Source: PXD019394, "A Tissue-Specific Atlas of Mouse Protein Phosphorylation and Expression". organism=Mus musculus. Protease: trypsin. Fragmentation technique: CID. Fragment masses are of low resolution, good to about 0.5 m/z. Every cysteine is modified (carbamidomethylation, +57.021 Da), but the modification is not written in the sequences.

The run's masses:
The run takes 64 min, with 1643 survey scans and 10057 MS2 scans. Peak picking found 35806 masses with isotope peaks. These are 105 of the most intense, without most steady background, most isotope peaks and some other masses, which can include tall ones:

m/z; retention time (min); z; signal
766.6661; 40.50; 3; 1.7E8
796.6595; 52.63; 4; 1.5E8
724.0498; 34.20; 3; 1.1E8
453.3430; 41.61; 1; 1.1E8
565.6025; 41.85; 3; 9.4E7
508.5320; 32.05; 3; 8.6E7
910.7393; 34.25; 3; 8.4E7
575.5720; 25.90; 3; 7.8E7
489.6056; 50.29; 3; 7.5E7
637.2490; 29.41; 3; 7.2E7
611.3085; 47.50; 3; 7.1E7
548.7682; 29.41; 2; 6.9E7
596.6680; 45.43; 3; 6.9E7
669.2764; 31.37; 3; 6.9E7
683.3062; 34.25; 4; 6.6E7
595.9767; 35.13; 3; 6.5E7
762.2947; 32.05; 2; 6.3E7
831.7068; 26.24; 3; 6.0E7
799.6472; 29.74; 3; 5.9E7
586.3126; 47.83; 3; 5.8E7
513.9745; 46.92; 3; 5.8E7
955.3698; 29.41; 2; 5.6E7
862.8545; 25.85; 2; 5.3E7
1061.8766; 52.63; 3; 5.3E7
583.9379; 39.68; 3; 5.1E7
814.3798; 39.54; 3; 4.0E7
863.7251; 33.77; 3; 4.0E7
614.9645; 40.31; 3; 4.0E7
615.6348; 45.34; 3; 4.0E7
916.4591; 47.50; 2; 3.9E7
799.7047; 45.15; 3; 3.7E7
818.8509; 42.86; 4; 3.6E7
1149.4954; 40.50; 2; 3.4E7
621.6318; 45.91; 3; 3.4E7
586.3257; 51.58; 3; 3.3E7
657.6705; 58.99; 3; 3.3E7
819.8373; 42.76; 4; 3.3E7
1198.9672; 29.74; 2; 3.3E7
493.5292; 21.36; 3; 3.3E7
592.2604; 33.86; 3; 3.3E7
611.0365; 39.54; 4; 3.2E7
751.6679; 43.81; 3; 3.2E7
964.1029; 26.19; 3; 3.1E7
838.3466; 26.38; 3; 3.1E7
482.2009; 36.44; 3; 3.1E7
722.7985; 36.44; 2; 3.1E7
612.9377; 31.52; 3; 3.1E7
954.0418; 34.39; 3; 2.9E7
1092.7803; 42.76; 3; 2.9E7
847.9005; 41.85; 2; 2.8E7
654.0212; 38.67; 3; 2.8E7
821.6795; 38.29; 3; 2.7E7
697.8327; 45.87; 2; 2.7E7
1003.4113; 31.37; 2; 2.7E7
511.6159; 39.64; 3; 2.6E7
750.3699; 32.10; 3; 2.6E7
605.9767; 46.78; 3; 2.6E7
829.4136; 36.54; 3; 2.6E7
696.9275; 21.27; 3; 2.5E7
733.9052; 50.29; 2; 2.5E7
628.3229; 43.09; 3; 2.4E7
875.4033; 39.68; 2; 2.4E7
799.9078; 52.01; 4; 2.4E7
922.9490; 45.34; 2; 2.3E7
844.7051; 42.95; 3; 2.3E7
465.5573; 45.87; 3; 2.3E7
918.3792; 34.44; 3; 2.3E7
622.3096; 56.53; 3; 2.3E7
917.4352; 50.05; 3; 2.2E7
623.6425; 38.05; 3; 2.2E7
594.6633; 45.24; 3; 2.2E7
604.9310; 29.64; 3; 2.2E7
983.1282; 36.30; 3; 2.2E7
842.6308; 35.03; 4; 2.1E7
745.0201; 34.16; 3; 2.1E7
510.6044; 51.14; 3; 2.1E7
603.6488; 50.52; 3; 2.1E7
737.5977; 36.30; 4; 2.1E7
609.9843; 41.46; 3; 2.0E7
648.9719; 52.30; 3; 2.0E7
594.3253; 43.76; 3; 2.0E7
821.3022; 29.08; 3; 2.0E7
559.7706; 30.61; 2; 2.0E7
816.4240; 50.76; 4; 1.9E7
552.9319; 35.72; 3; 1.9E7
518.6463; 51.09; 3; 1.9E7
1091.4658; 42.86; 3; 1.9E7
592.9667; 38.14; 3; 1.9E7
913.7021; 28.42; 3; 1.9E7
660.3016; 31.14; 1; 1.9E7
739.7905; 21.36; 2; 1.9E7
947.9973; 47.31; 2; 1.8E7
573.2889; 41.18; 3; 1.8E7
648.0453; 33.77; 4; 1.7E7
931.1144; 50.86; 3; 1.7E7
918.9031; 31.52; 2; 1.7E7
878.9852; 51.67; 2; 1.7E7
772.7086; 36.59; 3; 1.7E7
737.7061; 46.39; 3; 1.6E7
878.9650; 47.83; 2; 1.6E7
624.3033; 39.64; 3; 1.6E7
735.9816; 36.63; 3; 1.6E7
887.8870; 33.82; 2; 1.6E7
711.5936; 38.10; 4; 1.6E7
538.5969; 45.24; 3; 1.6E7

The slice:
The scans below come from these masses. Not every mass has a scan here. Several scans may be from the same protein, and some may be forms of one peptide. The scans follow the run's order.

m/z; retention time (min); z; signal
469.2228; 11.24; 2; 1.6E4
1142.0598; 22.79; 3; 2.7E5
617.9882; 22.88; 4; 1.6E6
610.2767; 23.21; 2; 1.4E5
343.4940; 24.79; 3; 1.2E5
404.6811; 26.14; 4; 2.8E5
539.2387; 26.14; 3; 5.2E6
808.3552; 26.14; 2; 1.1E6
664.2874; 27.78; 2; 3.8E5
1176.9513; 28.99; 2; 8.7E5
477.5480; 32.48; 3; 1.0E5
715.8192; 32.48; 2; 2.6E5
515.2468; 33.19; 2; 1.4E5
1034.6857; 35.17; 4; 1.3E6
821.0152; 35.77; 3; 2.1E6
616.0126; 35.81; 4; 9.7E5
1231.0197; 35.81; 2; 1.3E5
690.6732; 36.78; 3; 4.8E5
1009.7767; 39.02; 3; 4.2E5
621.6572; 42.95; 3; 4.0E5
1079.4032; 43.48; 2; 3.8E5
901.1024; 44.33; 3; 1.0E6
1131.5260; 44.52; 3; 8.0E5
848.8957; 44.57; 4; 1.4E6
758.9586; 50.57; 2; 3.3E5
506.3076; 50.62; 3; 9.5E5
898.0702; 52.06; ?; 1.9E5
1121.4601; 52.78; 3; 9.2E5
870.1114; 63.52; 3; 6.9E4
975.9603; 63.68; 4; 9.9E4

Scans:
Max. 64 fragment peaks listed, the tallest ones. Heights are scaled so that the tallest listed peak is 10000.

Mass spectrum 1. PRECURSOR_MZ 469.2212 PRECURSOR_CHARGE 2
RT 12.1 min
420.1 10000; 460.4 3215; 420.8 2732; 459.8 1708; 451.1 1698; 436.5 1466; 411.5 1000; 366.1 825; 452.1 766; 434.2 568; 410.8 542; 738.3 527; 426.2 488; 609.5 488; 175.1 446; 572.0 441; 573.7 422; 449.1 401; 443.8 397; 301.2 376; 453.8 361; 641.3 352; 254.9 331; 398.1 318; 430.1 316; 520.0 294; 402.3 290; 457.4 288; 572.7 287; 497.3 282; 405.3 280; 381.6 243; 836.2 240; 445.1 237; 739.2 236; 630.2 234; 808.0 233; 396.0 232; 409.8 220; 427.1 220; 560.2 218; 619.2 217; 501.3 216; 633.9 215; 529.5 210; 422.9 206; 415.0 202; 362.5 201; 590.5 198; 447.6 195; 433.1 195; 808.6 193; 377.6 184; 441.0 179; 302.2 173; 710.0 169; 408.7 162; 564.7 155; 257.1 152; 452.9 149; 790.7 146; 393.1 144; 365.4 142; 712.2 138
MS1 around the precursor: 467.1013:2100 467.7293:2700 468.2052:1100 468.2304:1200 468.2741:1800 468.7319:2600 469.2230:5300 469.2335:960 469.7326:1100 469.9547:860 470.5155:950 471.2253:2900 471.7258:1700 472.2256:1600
Identified fragments: none made
Possible identities: no peptide assigned

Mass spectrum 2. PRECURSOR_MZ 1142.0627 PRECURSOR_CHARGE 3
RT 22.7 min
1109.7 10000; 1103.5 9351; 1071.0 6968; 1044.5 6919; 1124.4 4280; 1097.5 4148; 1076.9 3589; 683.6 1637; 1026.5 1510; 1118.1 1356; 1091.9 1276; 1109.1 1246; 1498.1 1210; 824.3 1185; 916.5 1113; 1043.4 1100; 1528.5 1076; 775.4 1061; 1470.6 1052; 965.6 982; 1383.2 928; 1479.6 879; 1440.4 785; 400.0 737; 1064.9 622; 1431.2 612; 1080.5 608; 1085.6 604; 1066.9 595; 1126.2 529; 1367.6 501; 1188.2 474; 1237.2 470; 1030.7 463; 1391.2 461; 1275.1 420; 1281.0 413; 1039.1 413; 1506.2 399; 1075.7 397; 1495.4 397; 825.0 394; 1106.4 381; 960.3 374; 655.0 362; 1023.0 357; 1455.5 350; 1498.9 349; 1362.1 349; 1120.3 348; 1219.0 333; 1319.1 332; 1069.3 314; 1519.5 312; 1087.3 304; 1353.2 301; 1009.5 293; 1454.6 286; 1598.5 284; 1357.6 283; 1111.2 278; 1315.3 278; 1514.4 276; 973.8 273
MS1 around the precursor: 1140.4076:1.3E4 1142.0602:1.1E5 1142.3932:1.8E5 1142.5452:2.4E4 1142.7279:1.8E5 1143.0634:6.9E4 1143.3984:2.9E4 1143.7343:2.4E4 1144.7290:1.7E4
Identified fragments:
ion	m/z
y7²⁺	400.0
y11²⁺	655.0
y12²⁺ +G	683.6
y14²⁺ +S[Phospho]D	824.3
y16²⁺ +S[Phospho]D	965.6
y17²⁺ +D	1023.0
y21²⁺	1237.2
y24²⁺ +SSS	1367.6
y26²⁺ +SS	1454.6
y27²⁺ +S	1498.1
b15	1495.4
b25²⁺	1357.6
y14-H3PO4²⁺	775.4
y16-H3PO4²⁺	916.5
y17-H3PO4²⁺	973.8
y23-H3PO4²⁺	1275.1
y25-H3PO4²⁺	1362.1
b28-H3PO4²⁺	1479.6
b28²⁺ or b29-H3PO4²⁺	1528.5
p-H3PO4³⁺	1109.7
Possible identities:
1) VTNDSSSSSSSS[Phospho]SSDS[Phospho]DS[Phospho]DGEEHDSDRAPPR (less likely)
2) VTNDSSSSSSSSSS[Phospho]DS[Phospho]DS[Phospho]DGEEHDSDRAPPR (less likely)
3) VTNDSSSSS[Phospho]SSSSSDS[Phospho]DS[Phospho]DGEEHDSDRAPPR (less likely)
4) VTNDSSSSSS[Phospho]SSSSDS[Phospho]DS[Phospho]DGEEHDSDRAPPR (less likely)

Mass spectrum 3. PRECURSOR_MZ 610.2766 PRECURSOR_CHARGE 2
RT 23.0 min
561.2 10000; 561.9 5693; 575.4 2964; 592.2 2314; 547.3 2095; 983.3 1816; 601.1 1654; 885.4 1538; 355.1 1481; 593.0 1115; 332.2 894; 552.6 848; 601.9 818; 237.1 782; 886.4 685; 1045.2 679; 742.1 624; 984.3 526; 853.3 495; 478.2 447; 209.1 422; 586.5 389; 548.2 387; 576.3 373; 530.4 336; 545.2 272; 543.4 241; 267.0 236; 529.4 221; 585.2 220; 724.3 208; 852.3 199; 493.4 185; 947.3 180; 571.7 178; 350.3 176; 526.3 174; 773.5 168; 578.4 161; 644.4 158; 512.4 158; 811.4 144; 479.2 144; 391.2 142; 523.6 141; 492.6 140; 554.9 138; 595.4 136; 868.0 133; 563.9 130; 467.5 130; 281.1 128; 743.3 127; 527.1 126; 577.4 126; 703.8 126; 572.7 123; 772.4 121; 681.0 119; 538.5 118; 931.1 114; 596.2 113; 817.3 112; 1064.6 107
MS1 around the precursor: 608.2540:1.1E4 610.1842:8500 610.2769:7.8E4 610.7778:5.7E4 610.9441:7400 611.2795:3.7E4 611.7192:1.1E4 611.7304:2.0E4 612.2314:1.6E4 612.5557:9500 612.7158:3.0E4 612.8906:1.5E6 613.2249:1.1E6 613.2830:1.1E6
Identified fragments:
ion	m/z
y5	575.4
y8 +IQS[Phospho]	983.3
b2 +HV	237.1
b9	1045.2
y7-NH3	853.3
y8-H3PO4	885.4
b3-H2O	332.2
b5-H3PO4	547.3
a2	209.1
p-H3PO4²⁺	561.2
p-H2O²⁺	601.1
b5-H3PO4 isotope	548.2
y5 isotope	576.3
y8-H3PO4 isotope	886.4
Possible identities:
1) HVIQS[Phospho]PSTDR (highly likely)
2) HVIQSPS[Phospho]TDR (less likely)

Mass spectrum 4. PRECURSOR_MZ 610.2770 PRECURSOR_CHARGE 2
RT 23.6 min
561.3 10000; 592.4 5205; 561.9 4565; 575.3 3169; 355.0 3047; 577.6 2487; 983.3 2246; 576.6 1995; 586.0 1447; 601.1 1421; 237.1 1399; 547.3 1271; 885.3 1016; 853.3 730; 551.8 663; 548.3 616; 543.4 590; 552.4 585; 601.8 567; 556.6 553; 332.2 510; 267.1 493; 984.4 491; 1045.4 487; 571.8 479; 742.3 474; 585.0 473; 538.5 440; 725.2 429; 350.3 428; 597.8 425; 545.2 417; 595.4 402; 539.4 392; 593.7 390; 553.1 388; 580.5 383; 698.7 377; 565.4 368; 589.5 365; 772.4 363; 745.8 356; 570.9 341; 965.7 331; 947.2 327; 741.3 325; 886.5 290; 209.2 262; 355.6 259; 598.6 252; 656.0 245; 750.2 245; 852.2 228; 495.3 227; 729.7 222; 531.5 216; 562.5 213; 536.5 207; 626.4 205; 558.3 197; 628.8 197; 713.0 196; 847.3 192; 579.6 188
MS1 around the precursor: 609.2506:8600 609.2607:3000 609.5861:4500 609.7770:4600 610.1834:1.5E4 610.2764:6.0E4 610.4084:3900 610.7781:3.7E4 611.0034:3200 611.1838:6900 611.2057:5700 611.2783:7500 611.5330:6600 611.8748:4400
Same precursor as scan 3. Recurring here: that scan's b2, b9, y5 and y8.
Identified fragments:
ion	m/z
y5	575.3
y8 +IQS[Phospho]	983.3
b2 +HV	237.1
b3 +I	350.3
b9	1045.4
y5-NH3	558.3
y7-H3PO4	772.4
y7-NH3	853.3
y8-H3PO4	885.3
b3-H2O	332.2
b5-H3PO4	547.3
a2	209.2
p-H3PO4²⁺	561.3
p-H2O²⁺	601.1
b5-H3PO4 isotope	548.3
y8-H3PO4 isotope	886.5
Possible identities:
1) HVIQS[Phospho]PSTDR (highly likely)
2) HVIQSPS[Phospho]TDR (less likely)

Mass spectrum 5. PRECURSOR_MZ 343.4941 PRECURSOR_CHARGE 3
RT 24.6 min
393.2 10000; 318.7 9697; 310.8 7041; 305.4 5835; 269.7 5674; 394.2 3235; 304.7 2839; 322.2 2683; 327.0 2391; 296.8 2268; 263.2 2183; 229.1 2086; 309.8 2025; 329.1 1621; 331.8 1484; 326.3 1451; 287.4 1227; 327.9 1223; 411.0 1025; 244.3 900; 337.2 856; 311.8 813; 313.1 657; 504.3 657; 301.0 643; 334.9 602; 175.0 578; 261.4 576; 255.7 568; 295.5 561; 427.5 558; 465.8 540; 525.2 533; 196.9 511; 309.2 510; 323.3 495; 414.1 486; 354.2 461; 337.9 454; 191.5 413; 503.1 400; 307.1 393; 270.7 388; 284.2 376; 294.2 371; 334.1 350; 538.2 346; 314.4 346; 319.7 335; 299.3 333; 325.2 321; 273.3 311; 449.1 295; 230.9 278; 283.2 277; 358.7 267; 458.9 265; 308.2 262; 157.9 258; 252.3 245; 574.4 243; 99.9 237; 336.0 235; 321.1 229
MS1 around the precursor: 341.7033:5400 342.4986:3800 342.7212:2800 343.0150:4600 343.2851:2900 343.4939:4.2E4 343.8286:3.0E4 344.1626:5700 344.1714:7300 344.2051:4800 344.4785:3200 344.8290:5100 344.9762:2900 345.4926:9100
Identified fragments:
ion	m/z
y1 +R	175.0
y2 +F	322.2
b2 +SR	244.3
b3 +S[Phospho]	411.0
b5²⁺ +PQ	318.7
b3-H3PO4	313.1
b5-H3PO4²⁺	269.7
b6-H3PO4²⁺	305.4
y5²⁺ or b5-H2O²⁺	309.8
y3 or y6²⁺	393.2
p-H3PO4³⁺	310.8
Possible identities:
1) SRS[Phospho]PQAFR (more likely than not)
2) S[Phospho]RSPQAFR (less likely)

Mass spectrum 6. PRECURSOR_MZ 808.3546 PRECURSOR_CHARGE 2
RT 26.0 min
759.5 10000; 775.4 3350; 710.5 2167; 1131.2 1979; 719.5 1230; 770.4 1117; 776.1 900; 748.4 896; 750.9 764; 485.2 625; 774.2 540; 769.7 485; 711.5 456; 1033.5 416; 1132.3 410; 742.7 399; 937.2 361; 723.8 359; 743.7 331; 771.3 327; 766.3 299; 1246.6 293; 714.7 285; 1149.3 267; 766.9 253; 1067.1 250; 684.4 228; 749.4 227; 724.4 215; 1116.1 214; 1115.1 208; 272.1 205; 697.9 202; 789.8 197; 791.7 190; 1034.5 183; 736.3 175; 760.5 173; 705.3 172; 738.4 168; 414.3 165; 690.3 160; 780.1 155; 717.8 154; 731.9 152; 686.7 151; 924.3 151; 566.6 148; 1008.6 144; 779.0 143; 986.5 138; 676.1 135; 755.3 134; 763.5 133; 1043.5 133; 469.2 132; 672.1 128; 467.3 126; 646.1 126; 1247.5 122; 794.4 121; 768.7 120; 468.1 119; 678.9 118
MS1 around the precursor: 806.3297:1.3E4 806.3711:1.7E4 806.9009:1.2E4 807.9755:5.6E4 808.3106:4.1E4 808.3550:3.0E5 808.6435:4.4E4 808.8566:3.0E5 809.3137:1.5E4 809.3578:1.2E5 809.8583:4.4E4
Identified fragments:
ion	m/z
y2 +PR	272.1
y6	770.4
y7 +S[Phospho]	937.2
y9 +PP	1131.2
b4	485.2
y9-H3PO4	1033.5
b7-H3PO4	748.4
b11-H3PO4	1246.6
p-H3PO4²⁺	759.5
b7-H3PO4 isotope	749.4
y6 isotope	771.3
y9-H3PO4 isotope	1034.5
y9 isotope	1132.3
b11-H3PO4 isotope	1247.5
Possible identities:
1) VKQEPPS[Phospho]PPHS[Phospho]PR (almost certain)

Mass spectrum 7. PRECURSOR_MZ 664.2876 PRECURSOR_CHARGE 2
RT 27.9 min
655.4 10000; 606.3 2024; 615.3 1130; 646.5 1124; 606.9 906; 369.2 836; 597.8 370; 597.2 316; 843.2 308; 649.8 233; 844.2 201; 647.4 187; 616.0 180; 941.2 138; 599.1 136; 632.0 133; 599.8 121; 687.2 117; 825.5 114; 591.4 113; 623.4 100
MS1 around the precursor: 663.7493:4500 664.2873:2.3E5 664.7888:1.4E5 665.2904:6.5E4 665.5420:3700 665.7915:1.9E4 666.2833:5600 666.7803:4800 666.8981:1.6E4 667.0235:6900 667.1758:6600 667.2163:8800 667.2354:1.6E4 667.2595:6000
Identified fragments:
ion	m/z
y5-NH3	606.3
y8-H3PO4	843.2
y3 or b3-H2O	369.2
p-H3PO4²⁺	615.3
p-H2O²⁺	655.4
y8-H3PO4 isotope	844.2
Possible identities:
1) EKENGFSS[Phospho]PPR (more likely than not)
2) EKENGFS[Phospho]SPPR (less likely)

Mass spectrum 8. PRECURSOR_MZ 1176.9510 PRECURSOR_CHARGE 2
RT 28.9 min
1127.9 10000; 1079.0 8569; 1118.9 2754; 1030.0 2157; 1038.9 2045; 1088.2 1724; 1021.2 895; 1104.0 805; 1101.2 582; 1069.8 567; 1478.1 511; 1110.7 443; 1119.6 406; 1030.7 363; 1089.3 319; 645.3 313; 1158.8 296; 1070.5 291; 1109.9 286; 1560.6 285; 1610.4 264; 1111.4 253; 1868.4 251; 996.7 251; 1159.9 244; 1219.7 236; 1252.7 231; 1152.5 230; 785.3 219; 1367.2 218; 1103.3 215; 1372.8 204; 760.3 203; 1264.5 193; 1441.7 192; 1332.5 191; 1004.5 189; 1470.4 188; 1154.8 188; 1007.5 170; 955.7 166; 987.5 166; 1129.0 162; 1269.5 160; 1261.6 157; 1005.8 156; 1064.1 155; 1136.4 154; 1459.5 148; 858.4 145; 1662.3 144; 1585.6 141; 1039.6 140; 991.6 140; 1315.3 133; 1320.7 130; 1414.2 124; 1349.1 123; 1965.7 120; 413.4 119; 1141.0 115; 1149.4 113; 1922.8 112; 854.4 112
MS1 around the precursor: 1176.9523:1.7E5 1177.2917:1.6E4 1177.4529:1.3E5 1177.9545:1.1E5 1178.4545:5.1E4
Identified fragments:
ion	m/z
y6	785.3
y10	1367.2
y12 +DQ	1610.4
b8	1101.2
b16²⁺	1104.0
y7-H3PO4	854.4
y10-H3PO4	1269.5
b5-H3PO4	645.3
b6-H3PO4	760.3
b11-H3PO4	1470.4
p-H3PO4²⁺	1127.9
Possible identities:
1) RQQYS[Phospho]DQDYHS[Phospho]S[Phospho]TEKLK (more likely than not)
2) RQQYS[Phospho]DQDYHS[Phospho]ST[Phospho]EKLK (less likely)

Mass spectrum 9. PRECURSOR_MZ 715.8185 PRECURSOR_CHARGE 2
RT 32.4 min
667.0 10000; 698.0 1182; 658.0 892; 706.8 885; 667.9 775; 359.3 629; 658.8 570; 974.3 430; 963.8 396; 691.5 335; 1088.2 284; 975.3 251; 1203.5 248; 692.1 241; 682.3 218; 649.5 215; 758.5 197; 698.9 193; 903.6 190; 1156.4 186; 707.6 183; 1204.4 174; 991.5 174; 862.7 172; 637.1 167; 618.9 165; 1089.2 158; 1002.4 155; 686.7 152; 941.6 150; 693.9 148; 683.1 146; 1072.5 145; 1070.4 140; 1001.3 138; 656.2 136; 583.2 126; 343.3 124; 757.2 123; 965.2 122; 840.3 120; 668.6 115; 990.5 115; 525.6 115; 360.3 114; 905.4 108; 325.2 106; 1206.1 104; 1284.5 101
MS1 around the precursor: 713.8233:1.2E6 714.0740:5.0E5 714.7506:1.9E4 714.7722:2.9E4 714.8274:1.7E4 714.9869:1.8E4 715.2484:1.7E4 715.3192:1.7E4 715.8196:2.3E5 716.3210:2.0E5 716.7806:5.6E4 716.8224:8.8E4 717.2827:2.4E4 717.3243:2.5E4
Identified fragments:
ion	m/z
y3 +PSR	359.3
y10	1088.2
y11 +D	1203.5
y10-H3PO4	990.5
b10-H3PO4	974.3
p-H3PO4²⁺	667.0
p-H2O²⁺	706.8
y3 isotope	360.3
b10-H3PO4 isotope	975.3
y10 isotope	1089.2
Possible identities:
1) KVDSPFSSGS[Phospho]PSR (highly likely)

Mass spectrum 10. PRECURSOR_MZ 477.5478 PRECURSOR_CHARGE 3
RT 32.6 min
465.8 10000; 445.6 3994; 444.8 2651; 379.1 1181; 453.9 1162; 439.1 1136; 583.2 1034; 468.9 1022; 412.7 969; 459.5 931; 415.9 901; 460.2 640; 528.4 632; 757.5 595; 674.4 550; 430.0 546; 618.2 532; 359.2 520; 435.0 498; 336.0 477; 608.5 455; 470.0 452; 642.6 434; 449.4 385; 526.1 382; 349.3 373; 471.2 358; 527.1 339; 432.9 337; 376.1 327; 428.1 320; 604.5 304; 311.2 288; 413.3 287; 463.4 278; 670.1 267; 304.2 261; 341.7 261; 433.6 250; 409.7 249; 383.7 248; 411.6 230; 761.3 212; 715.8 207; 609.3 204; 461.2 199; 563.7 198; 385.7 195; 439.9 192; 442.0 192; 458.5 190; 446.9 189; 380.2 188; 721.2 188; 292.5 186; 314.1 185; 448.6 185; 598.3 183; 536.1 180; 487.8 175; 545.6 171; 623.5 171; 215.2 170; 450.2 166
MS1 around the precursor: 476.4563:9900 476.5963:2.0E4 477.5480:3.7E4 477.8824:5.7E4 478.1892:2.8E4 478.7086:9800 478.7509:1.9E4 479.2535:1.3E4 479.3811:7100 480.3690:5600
Identified fragments:
ion	m/z
y3 +PSR	359.2
y4 +S[Phospho]	526.1
y5 +G	583.2
y6 +S	670.1
y7²⁺ +S	379.1
b6	674.4
b7 +S	761.3
y4-H3PO4	428.1
b8-H2O²⁺	415.9
Possible identities:
1) KVDSPFSSGS[Phospho]PSR (highly likely)

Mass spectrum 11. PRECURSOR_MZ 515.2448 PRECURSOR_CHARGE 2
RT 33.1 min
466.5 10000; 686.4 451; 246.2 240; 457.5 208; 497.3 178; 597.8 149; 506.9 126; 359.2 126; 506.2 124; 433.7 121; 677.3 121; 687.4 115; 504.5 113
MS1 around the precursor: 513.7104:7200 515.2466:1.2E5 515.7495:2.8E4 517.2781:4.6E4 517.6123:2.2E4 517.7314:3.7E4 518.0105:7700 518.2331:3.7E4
Identified fragments: none made
Possible identities: not identified

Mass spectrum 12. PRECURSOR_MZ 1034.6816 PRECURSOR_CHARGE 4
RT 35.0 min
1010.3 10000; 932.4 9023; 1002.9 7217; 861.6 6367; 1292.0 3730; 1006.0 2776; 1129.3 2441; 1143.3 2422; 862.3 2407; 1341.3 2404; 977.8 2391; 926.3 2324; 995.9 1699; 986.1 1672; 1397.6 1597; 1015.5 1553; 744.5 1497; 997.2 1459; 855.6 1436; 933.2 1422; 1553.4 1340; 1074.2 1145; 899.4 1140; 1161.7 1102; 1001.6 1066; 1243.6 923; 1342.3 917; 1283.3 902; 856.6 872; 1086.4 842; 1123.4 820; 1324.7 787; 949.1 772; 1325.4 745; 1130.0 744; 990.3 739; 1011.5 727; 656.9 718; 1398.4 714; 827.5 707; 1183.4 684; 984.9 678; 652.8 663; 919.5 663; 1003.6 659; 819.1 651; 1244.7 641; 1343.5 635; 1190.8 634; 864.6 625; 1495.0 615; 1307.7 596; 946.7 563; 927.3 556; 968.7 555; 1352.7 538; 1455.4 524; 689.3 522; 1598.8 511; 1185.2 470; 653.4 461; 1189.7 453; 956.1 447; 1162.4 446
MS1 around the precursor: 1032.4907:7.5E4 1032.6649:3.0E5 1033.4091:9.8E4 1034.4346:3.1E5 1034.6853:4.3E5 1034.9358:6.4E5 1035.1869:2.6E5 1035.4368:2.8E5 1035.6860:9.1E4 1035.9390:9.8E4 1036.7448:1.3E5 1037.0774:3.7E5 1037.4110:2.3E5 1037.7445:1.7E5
Identified fragments: none made
Possible identities: no reliable match

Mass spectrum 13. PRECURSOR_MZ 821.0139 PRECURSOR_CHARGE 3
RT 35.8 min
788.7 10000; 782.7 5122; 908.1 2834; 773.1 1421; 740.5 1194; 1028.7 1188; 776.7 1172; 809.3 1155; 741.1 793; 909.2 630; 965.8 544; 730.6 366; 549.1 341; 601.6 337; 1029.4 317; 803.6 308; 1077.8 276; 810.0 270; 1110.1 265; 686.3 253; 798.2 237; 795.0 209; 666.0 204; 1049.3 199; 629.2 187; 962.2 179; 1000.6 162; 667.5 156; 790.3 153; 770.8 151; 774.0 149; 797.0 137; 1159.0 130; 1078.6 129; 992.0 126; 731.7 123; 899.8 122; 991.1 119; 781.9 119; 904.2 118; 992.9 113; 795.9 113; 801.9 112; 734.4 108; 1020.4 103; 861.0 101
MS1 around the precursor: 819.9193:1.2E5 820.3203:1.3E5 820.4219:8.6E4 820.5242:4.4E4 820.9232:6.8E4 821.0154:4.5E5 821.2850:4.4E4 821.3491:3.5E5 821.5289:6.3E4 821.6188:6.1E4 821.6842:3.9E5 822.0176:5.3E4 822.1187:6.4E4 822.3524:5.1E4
Identified fragments:
ion	m/z
y10²⁺	601.6
y11²⁺ +E	666.0
y12²⁺ +E	730.6
y13²⁺ +E	795.0
y15²⁺ +PE	908.1
y18²⁺ +GS[Phospho]D	1077.8
y19³⁺ +Y	773.1
y18-H3PO4²⁺	1028.7
y19-H3PO4²⁺	1110.1
y19-H3PO4³⁺	740.5
b6-H3PO4	549.1
b13-H3PO4²⁺	741.1
p-H3PO4³⁺	788.7
Possible identities:
1) GSYGS[Phospho]DPEEEEYRQQLAAHSK (highly likely)

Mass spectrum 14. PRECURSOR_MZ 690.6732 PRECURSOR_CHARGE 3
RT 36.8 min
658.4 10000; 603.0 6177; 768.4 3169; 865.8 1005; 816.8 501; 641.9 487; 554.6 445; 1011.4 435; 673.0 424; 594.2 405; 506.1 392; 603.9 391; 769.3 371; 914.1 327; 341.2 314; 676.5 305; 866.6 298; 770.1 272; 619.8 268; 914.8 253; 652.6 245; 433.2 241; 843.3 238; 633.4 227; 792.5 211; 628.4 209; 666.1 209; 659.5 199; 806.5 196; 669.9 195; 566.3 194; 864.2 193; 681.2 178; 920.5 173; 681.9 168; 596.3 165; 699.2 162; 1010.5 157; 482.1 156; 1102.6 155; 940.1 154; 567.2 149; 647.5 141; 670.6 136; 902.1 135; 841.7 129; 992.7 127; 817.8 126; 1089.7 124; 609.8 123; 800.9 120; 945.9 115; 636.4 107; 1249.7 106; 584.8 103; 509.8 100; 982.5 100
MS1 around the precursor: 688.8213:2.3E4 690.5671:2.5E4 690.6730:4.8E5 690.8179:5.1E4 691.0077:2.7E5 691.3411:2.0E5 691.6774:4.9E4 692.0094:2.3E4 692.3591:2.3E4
Identified fragments:
ion	m/z
y3 +PPK	341.2
y9²⁺	506.1
y10²⁺ +P	554.6
y11²⁺ +P	603.0
y17³⁺	652.6
b5	628.4
b15²⁺	865.8
y13-H3PO4²⁺	673.0
b7-H3PO4	768.4
b8-H3PO4²⁺	433.2
b15-H3PO4²⁺	816.8
p-H3PO4³⁺	658.4
b7-H3PO4 isotope	769.3
Possible identities:
1) DQLRDAS[Phospho]PPPAFKPEPPK (almost certain)

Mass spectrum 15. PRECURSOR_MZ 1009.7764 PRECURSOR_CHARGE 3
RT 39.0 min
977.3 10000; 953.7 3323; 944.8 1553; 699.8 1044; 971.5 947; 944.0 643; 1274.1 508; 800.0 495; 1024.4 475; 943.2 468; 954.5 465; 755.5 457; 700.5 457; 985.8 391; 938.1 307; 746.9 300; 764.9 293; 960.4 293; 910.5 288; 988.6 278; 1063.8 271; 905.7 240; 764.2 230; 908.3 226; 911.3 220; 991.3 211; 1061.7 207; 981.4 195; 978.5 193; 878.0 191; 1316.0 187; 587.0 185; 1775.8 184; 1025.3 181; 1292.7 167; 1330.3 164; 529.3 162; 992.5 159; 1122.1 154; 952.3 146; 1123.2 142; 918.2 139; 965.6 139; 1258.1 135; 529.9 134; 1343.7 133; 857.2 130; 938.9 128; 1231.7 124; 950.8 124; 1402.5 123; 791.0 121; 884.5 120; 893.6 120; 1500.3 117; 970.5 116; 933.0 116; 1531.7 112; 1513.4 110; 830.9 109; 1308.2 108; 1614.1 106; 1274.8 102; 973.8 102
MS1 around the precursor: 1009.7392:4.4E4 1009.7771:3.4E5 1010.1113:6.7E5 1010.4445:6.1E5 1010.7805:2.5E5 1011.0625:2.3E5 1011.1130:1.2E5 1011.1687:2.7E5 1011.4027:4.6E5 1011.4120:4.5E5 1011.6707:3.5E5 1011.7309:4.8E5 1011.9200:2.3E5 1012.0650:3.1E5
Identified fragments:
ion	m/z
y12²⁺	699.8
y13²⁺ +E	764.9
y14²⁺ +A	800.0
y17²⁺ +PPL	953.7
y22²⁺	1274.1
y24³⁺ +S[Phospho]I	943.2
b17²⁺	985.8
y13-H2O²⁺	755.5
y17-H2O²⁺	944.8
b9-H3PO4	1024.4
b14-H3PO4	1531.7
p-H3PO4³⁺	977.3
b9-H3PO4 isotope	1025.3
Possible identities:
1) TVS[Phospho]IS[Phospho]ESEEPPLAEPEDEPSKEPSKR (less likely)
2) TVS[Phospho]ISES[Phospho]EEPPLAEPEDEPSKEPSKR (less likely)
3) T[Phospho]VSISES[Phospho]EEPPLAEPEDEPSKEPSKR (less likely)
4) T[Phospho]VSIS[Phospho]ESEEPPLAEPEDEPSKEPSKR (less likely)

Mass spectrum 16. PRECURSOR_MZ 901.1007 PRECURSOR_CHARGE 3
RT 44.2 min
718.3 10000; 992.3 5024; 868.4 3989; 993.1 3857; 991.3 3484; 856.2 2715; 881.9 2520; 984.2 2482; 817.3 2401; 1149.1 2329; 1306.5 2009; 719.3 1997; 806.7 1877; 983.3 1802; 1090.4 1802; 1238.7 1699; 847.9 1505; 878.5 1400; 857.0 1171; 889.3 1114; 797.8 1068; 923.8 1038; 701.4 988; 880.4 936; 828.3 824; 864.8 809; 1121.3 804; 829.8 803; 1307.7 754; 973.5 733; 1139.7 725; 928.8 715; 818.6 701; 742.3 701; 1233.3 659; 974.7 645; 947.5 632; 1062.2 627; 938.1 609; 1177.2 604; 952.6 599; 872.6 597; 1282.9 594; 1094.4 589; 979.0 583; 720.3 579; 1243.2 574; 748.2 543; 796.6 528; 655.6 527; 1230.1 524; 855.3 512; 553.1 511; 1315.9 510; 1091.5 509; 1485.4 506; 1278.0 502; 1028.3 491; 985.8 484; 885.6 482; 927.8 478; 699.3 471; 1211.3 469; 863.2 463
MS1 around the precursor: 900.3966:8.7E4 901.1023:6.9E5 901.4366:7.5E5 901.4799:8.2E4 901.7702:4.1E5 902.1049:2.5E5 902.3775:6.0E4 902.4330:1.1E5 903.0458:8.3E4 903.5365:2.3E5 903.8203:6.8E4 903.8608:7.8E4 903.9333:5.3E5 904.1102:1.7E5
Identified fragments:
ion	m/z
y7	718.3
y8 +V	817.3
y10 +SS	991.3
y11 +V	1090.4
y13 +SE	1306.5
y18²⁺	889.3
y25²⁺	1238.7
b8	828.3
b12	1211.3
b16²⁺	806.7
b17²⁺ +V	856.2
b20²⁺ +SSV	992.3
b24²⁺	1177.2
b26²⁺ +MA	1278.0
b20-H2O²⁺	983.3
y14-H2O²⁺ or y7-NH3	701.4
b16-NH3²⁺ or b16-H2O²⁺	797.8
y18-NH3²⁺ or y18-H2O²⁺	880.4
y7 isotope	719.3
y13 isotope	1307.7
Possible identities:
1) PKPGSNCSPAQSALSEVSSVPTNGMAK (almost certain)

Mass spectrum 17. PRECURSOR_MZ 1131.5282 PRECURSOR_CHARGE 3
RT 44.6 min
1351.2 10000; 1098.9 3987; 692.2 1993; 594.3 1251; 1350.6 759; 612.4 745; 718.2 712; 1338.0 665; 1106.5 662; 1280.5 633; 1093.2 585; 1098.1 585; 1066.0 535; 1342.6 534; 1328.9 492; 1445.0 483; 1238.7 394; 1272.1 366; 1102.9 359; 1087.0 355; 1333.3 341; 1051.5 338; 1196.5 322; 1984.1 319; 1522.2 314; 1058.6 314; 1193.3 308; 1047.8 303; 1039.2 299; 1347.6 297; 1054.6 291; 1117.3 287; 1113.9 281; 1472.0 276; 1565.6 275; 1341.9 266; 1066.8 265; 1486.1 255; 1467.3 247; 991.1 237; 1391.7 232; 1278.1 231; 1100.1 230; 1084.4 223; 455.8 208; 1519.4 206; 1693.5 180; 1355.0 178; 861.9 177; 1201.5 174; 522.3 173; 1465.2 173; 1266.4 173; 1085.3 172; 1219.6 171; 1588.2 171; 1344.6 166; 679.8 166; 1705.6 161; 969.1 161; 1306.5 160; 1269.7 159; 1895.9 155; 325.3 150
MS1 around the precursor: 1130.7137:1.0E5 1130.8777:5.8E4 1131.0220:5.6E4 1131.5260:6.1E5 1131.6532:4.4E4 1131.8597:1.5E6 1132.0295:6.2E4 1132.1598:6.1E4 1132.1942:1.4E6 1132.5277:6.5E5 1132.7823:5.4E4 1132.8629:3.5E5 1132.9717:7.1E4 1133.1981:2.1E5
Identified fragments:
ion	m/z
y7	718.2
y12	1219.6
y25²⁺	1238.7
y27²⁺ +PK	1351.2
b6	692.2
b6-H3PO4	594.3
b10-NH3	1054.6
b22-H3PO4²⁺	1102.9
b24-H3PO4²⁺	1196.5
b29-H3PO4²⁺	1445.0
p-H3PO4³⁺	1098.9
Possible identities:
1) RVS[Phospho]GPDPKPGSNCSPAQSALSEVSSVPTNGMAK (highly likely)

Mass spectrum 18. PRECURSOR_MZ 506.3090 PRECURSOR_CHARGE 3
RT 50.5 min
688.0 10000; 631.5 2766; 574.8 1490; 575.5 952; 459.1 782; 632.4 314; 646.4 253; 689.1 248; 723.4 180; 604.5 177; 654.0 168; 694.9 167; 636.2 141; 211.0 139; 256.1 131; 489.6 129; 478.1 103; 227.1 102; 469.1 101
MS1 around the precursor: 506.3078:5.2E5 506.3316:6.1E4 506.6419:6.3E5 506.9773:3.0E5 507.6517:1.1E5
Identified fragments:
ion	m/z
y10²⁺	574.8
y11²⁺ +L	631.5
y12²⁺ +I	688.0
y12³⁺	459.1
Possible identities:
1) AAILPTSIFLTNKK (highly likely)

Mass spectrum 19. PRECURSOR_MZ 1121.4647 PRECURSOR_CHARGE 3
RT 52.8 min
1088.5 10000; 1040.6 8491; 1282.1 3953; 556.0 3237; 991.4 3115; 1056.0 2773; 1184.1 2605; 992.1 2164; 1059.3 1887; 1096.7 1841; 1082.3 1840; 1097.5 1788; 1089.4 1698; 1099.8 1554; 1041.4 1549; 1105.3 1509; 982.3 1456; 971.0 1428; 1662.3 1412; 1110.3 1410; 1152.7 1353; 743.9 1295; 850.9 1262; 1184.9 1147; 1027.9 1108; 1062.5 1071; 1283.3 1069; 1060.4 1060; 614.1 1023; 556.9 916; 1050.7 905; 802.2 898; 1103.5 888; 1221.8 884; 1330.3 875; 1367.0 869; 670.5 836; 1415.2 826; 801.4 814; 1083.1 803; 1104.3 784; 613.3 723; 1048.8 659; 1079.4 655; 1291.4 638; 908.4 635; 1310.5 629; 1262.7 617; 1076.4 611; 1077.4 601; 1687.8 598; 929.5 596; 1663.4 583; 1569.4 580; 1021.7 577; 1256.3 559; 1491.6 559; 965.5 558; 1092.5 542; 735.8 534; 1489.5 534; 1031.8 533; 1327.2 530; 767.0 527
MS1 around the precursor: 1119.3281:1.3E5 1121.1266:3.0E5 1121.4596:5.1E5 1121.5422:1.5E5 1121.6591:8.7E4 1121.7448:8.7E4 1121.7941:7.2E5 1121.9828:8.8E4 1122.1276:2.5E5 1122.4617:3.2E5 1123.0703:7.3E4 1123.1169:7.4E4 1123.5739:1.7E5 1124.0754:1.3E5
Identified fragments: none made
Possible identities: no confident match

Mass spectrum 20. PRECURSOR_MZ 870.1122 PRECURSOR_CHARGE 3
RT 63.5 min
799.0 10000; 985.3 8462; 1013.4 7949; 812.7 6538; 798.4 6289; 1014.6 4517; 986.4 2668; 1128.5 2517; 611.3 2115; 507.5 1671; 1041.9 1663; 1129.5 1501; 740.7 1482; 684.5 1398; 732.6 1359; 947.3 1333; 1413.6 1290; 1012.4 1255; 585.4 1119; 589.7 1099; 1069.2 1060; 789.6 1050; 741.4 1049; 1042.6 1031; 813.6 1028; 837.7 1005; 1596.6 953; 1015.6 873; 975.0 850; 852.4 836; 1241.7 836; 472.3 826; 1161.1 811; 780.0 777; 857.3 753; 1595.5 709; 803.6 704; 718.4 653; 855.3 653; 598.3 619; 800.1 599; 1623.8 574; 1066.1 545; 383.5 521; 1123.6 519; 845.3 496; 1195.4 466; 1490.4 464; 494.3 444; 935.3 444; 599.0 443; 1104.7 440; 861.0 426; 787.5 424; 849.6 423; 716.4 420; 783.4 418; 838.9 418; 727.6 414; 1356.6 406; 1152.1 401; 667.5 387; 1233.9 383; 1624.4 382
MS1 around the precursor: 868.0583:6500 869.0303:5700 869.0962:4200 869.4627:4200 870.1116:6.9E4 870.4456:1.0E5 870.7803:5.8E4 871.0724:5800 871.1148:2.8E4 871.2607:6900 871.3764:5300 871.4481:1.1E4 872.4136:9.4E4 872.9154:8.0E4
Identified fragments:
ion	m/z
y4	472.3
y5 +L	585.4
y6 +M	716.4
y9 +PEA	1013.4
y9²⁺	507.5
y10 +D	1128.5
y11 +L	1241.7
y12 +D	1356.6
y13 +G	1413.6
y15 +PL	1623.8
y15²⁺	812.7
b7	857.3
b8 +Q	985.3
b10 +PL	1195.4
b10²⁺	598.3
b12²⁺ +GD	684.5
b13²⁺ +L	740.7
b14 +D	1595.5
b14²⁺	798.4
b17²⁺ +PEA	947.3
b18²⁺ +M	1012.4
b20²⁺ +LA	1104.7
b21²⁺ +I	1161.1
b21-H2O²⁺	1152.1
y20²⁺ or b19²⁺	1069.2
b8 isotope	986.4
y9 isotope	1014.6
y10 isotope	1129.5
Possible identities:
1) WREGEQAQPLGDLDPEAMLAILR (almost certain)

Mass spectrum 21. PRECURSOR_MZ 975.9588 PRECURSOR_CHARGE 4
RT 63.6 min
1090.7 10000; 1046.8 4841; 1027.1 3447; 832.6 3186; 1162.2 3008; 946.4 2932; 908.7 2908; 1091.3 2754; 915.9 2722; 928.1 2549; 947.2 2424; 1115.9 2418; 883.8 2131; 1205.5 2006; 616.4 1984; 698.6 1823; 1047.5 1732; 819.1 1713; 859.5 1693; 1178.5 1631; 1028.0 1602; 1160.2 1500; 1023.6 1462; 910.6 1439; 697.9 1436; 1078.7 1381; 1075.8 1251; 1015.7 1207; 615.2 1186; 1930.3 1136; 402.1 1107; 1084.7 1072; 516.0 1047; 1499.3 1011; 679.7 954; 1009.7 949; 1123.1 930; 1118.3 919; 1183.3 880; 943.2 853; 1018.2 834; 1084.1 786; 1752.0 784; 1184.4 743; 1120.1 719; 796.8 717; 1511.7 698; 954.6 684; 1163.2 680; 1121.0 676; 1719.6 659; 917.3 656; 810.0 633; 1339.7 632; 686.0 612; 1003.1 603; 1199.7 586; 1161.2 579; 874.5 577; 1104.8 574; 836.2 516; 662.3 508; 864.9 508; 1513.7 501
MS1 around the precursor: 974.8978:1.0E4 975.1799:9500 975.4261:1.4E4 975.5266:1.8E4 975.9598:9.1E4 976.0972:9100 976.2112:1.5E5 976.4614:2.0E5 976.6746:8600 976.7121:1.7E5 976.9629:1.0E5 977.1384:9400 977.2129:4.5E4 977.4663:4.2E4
Identified fragments: none made
Possible identities: no reliable match

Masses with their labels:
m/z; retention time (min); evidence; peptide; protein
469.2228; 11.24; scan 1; unknown; -
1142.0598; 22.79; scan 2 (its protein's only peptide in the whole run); VTNDSSSSSSSS[Phospho]SSDS[Phospho]DS[Phospho]DGEEHDSDRAPPR (only a guess); Ndufv3, if the peptide is right (rests on one peptide)
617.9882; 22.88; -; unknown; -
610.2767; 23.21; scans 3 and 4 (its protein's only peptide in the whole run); HVIQS[Phospho]PSTDR (site uncertain); Scaper (rests on one peptide)
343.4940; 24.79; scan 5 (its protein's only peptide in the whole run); SRS[Phospho]PQAFR (site uncertain); Rbbp6 (rests on one peptide)
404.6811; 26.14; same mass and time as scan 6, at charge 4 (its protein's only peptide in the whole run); VKQEPPS[Phospho]PPHS[Phospho]PR; Hsf1 (rests on one peptide)
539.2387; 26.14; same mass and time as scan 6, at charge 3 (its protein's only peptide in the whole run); VKQEPPS[Phospho]PPHS[Phospho]PR; Hsf1 (rests on one peptide)
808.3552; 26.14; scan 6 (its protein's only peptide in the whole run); VKQEPPS[Phospho]PPHS[Phospho]PR; Hsf1 (rests on one peptide)
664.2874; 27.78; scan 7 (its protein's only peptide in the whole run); EKENGFSS[Phospho]PPR (site uncertain); Top1 (rests on one peptide)
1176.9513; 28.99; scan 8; RQQYS[Phospho]DQDYHS[Phospho]S[Phospho]TEKLK (site uncertain); Tjp2
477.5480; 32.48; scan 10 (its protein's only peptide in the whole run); KVDSPFSSGS[Phospho]PSR; Prkag2 (rests on one peptide)
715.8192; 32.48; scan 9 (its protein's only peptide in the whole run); KVDSPFSSGS[Phospho]PSR; Prkag2 (rests on one peptide)
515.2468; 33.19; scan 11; unknown; -
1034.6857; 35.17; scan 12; unknown; -
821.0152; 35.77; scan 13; GSYGS[Phospho]DPEEEEYRQQLAAHSK; Tjp2
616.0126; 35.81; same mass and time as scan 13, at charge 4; GSYGS[Phospho]DPEEEEYRQQLAAHSK; Tjp2
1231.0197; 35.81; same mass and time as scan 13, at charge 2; GSYGS[Phospho]DPEEEEYRQQLAAHSK; Tjp2
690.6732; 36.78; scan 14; DQLRDAS[Phospho]PPPAFKPEPPK; Tjp2
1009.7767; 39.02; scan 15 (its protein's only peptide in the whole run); TVS[Phospho]IS[Phospho]ESEEPPLAEPEDEPSKEPSKR (only a guess); Ccpg1, if the peptide is right (rests on one peptide)
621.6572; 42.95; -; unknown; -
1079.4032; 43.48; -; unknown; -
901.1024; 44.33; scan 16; PKPGSNCSPAQSALSEVSSVPTNGMAK; Uba1
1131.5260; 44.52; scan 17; RVS[Phospho]GPDPKPGSNCSPAQSALSEVSSVPTNGMAK; Uba1
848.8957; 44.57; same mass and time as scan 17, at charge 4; RVS[Phospho]GPDPKPGSNCSPAQSALSEVSSVPTNGMAK; Uba1
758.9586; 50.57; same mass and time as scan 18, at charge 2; AAILPTSIFLTNKK; Prmt5
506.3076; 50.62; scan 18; AAILPTSIFLTNKK; Prmt5
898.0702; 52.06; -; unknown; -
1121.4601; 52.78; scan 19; unknown; -
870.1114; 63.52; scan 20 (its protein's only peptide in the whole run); WREGEQAQPLGDLDPEAMLAILR; Brat1 (rests on one peptide)
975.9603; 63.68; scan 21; unknown; -

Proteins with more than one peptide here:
- Scans 8, 13 and 14: 3 peptides of Tight junction protein 2 (Tjp2, Q9Z0U1). These scans cover residues 400-416, 962-979 and 1132-1152 of its 1167 residues.
- Scans 16 and 17: 2 peptides of Ubiquitin-like modifier-activating enzyme 1 (Uba1, Q02053). These scans cover residues 11-43 of its 1058 residues.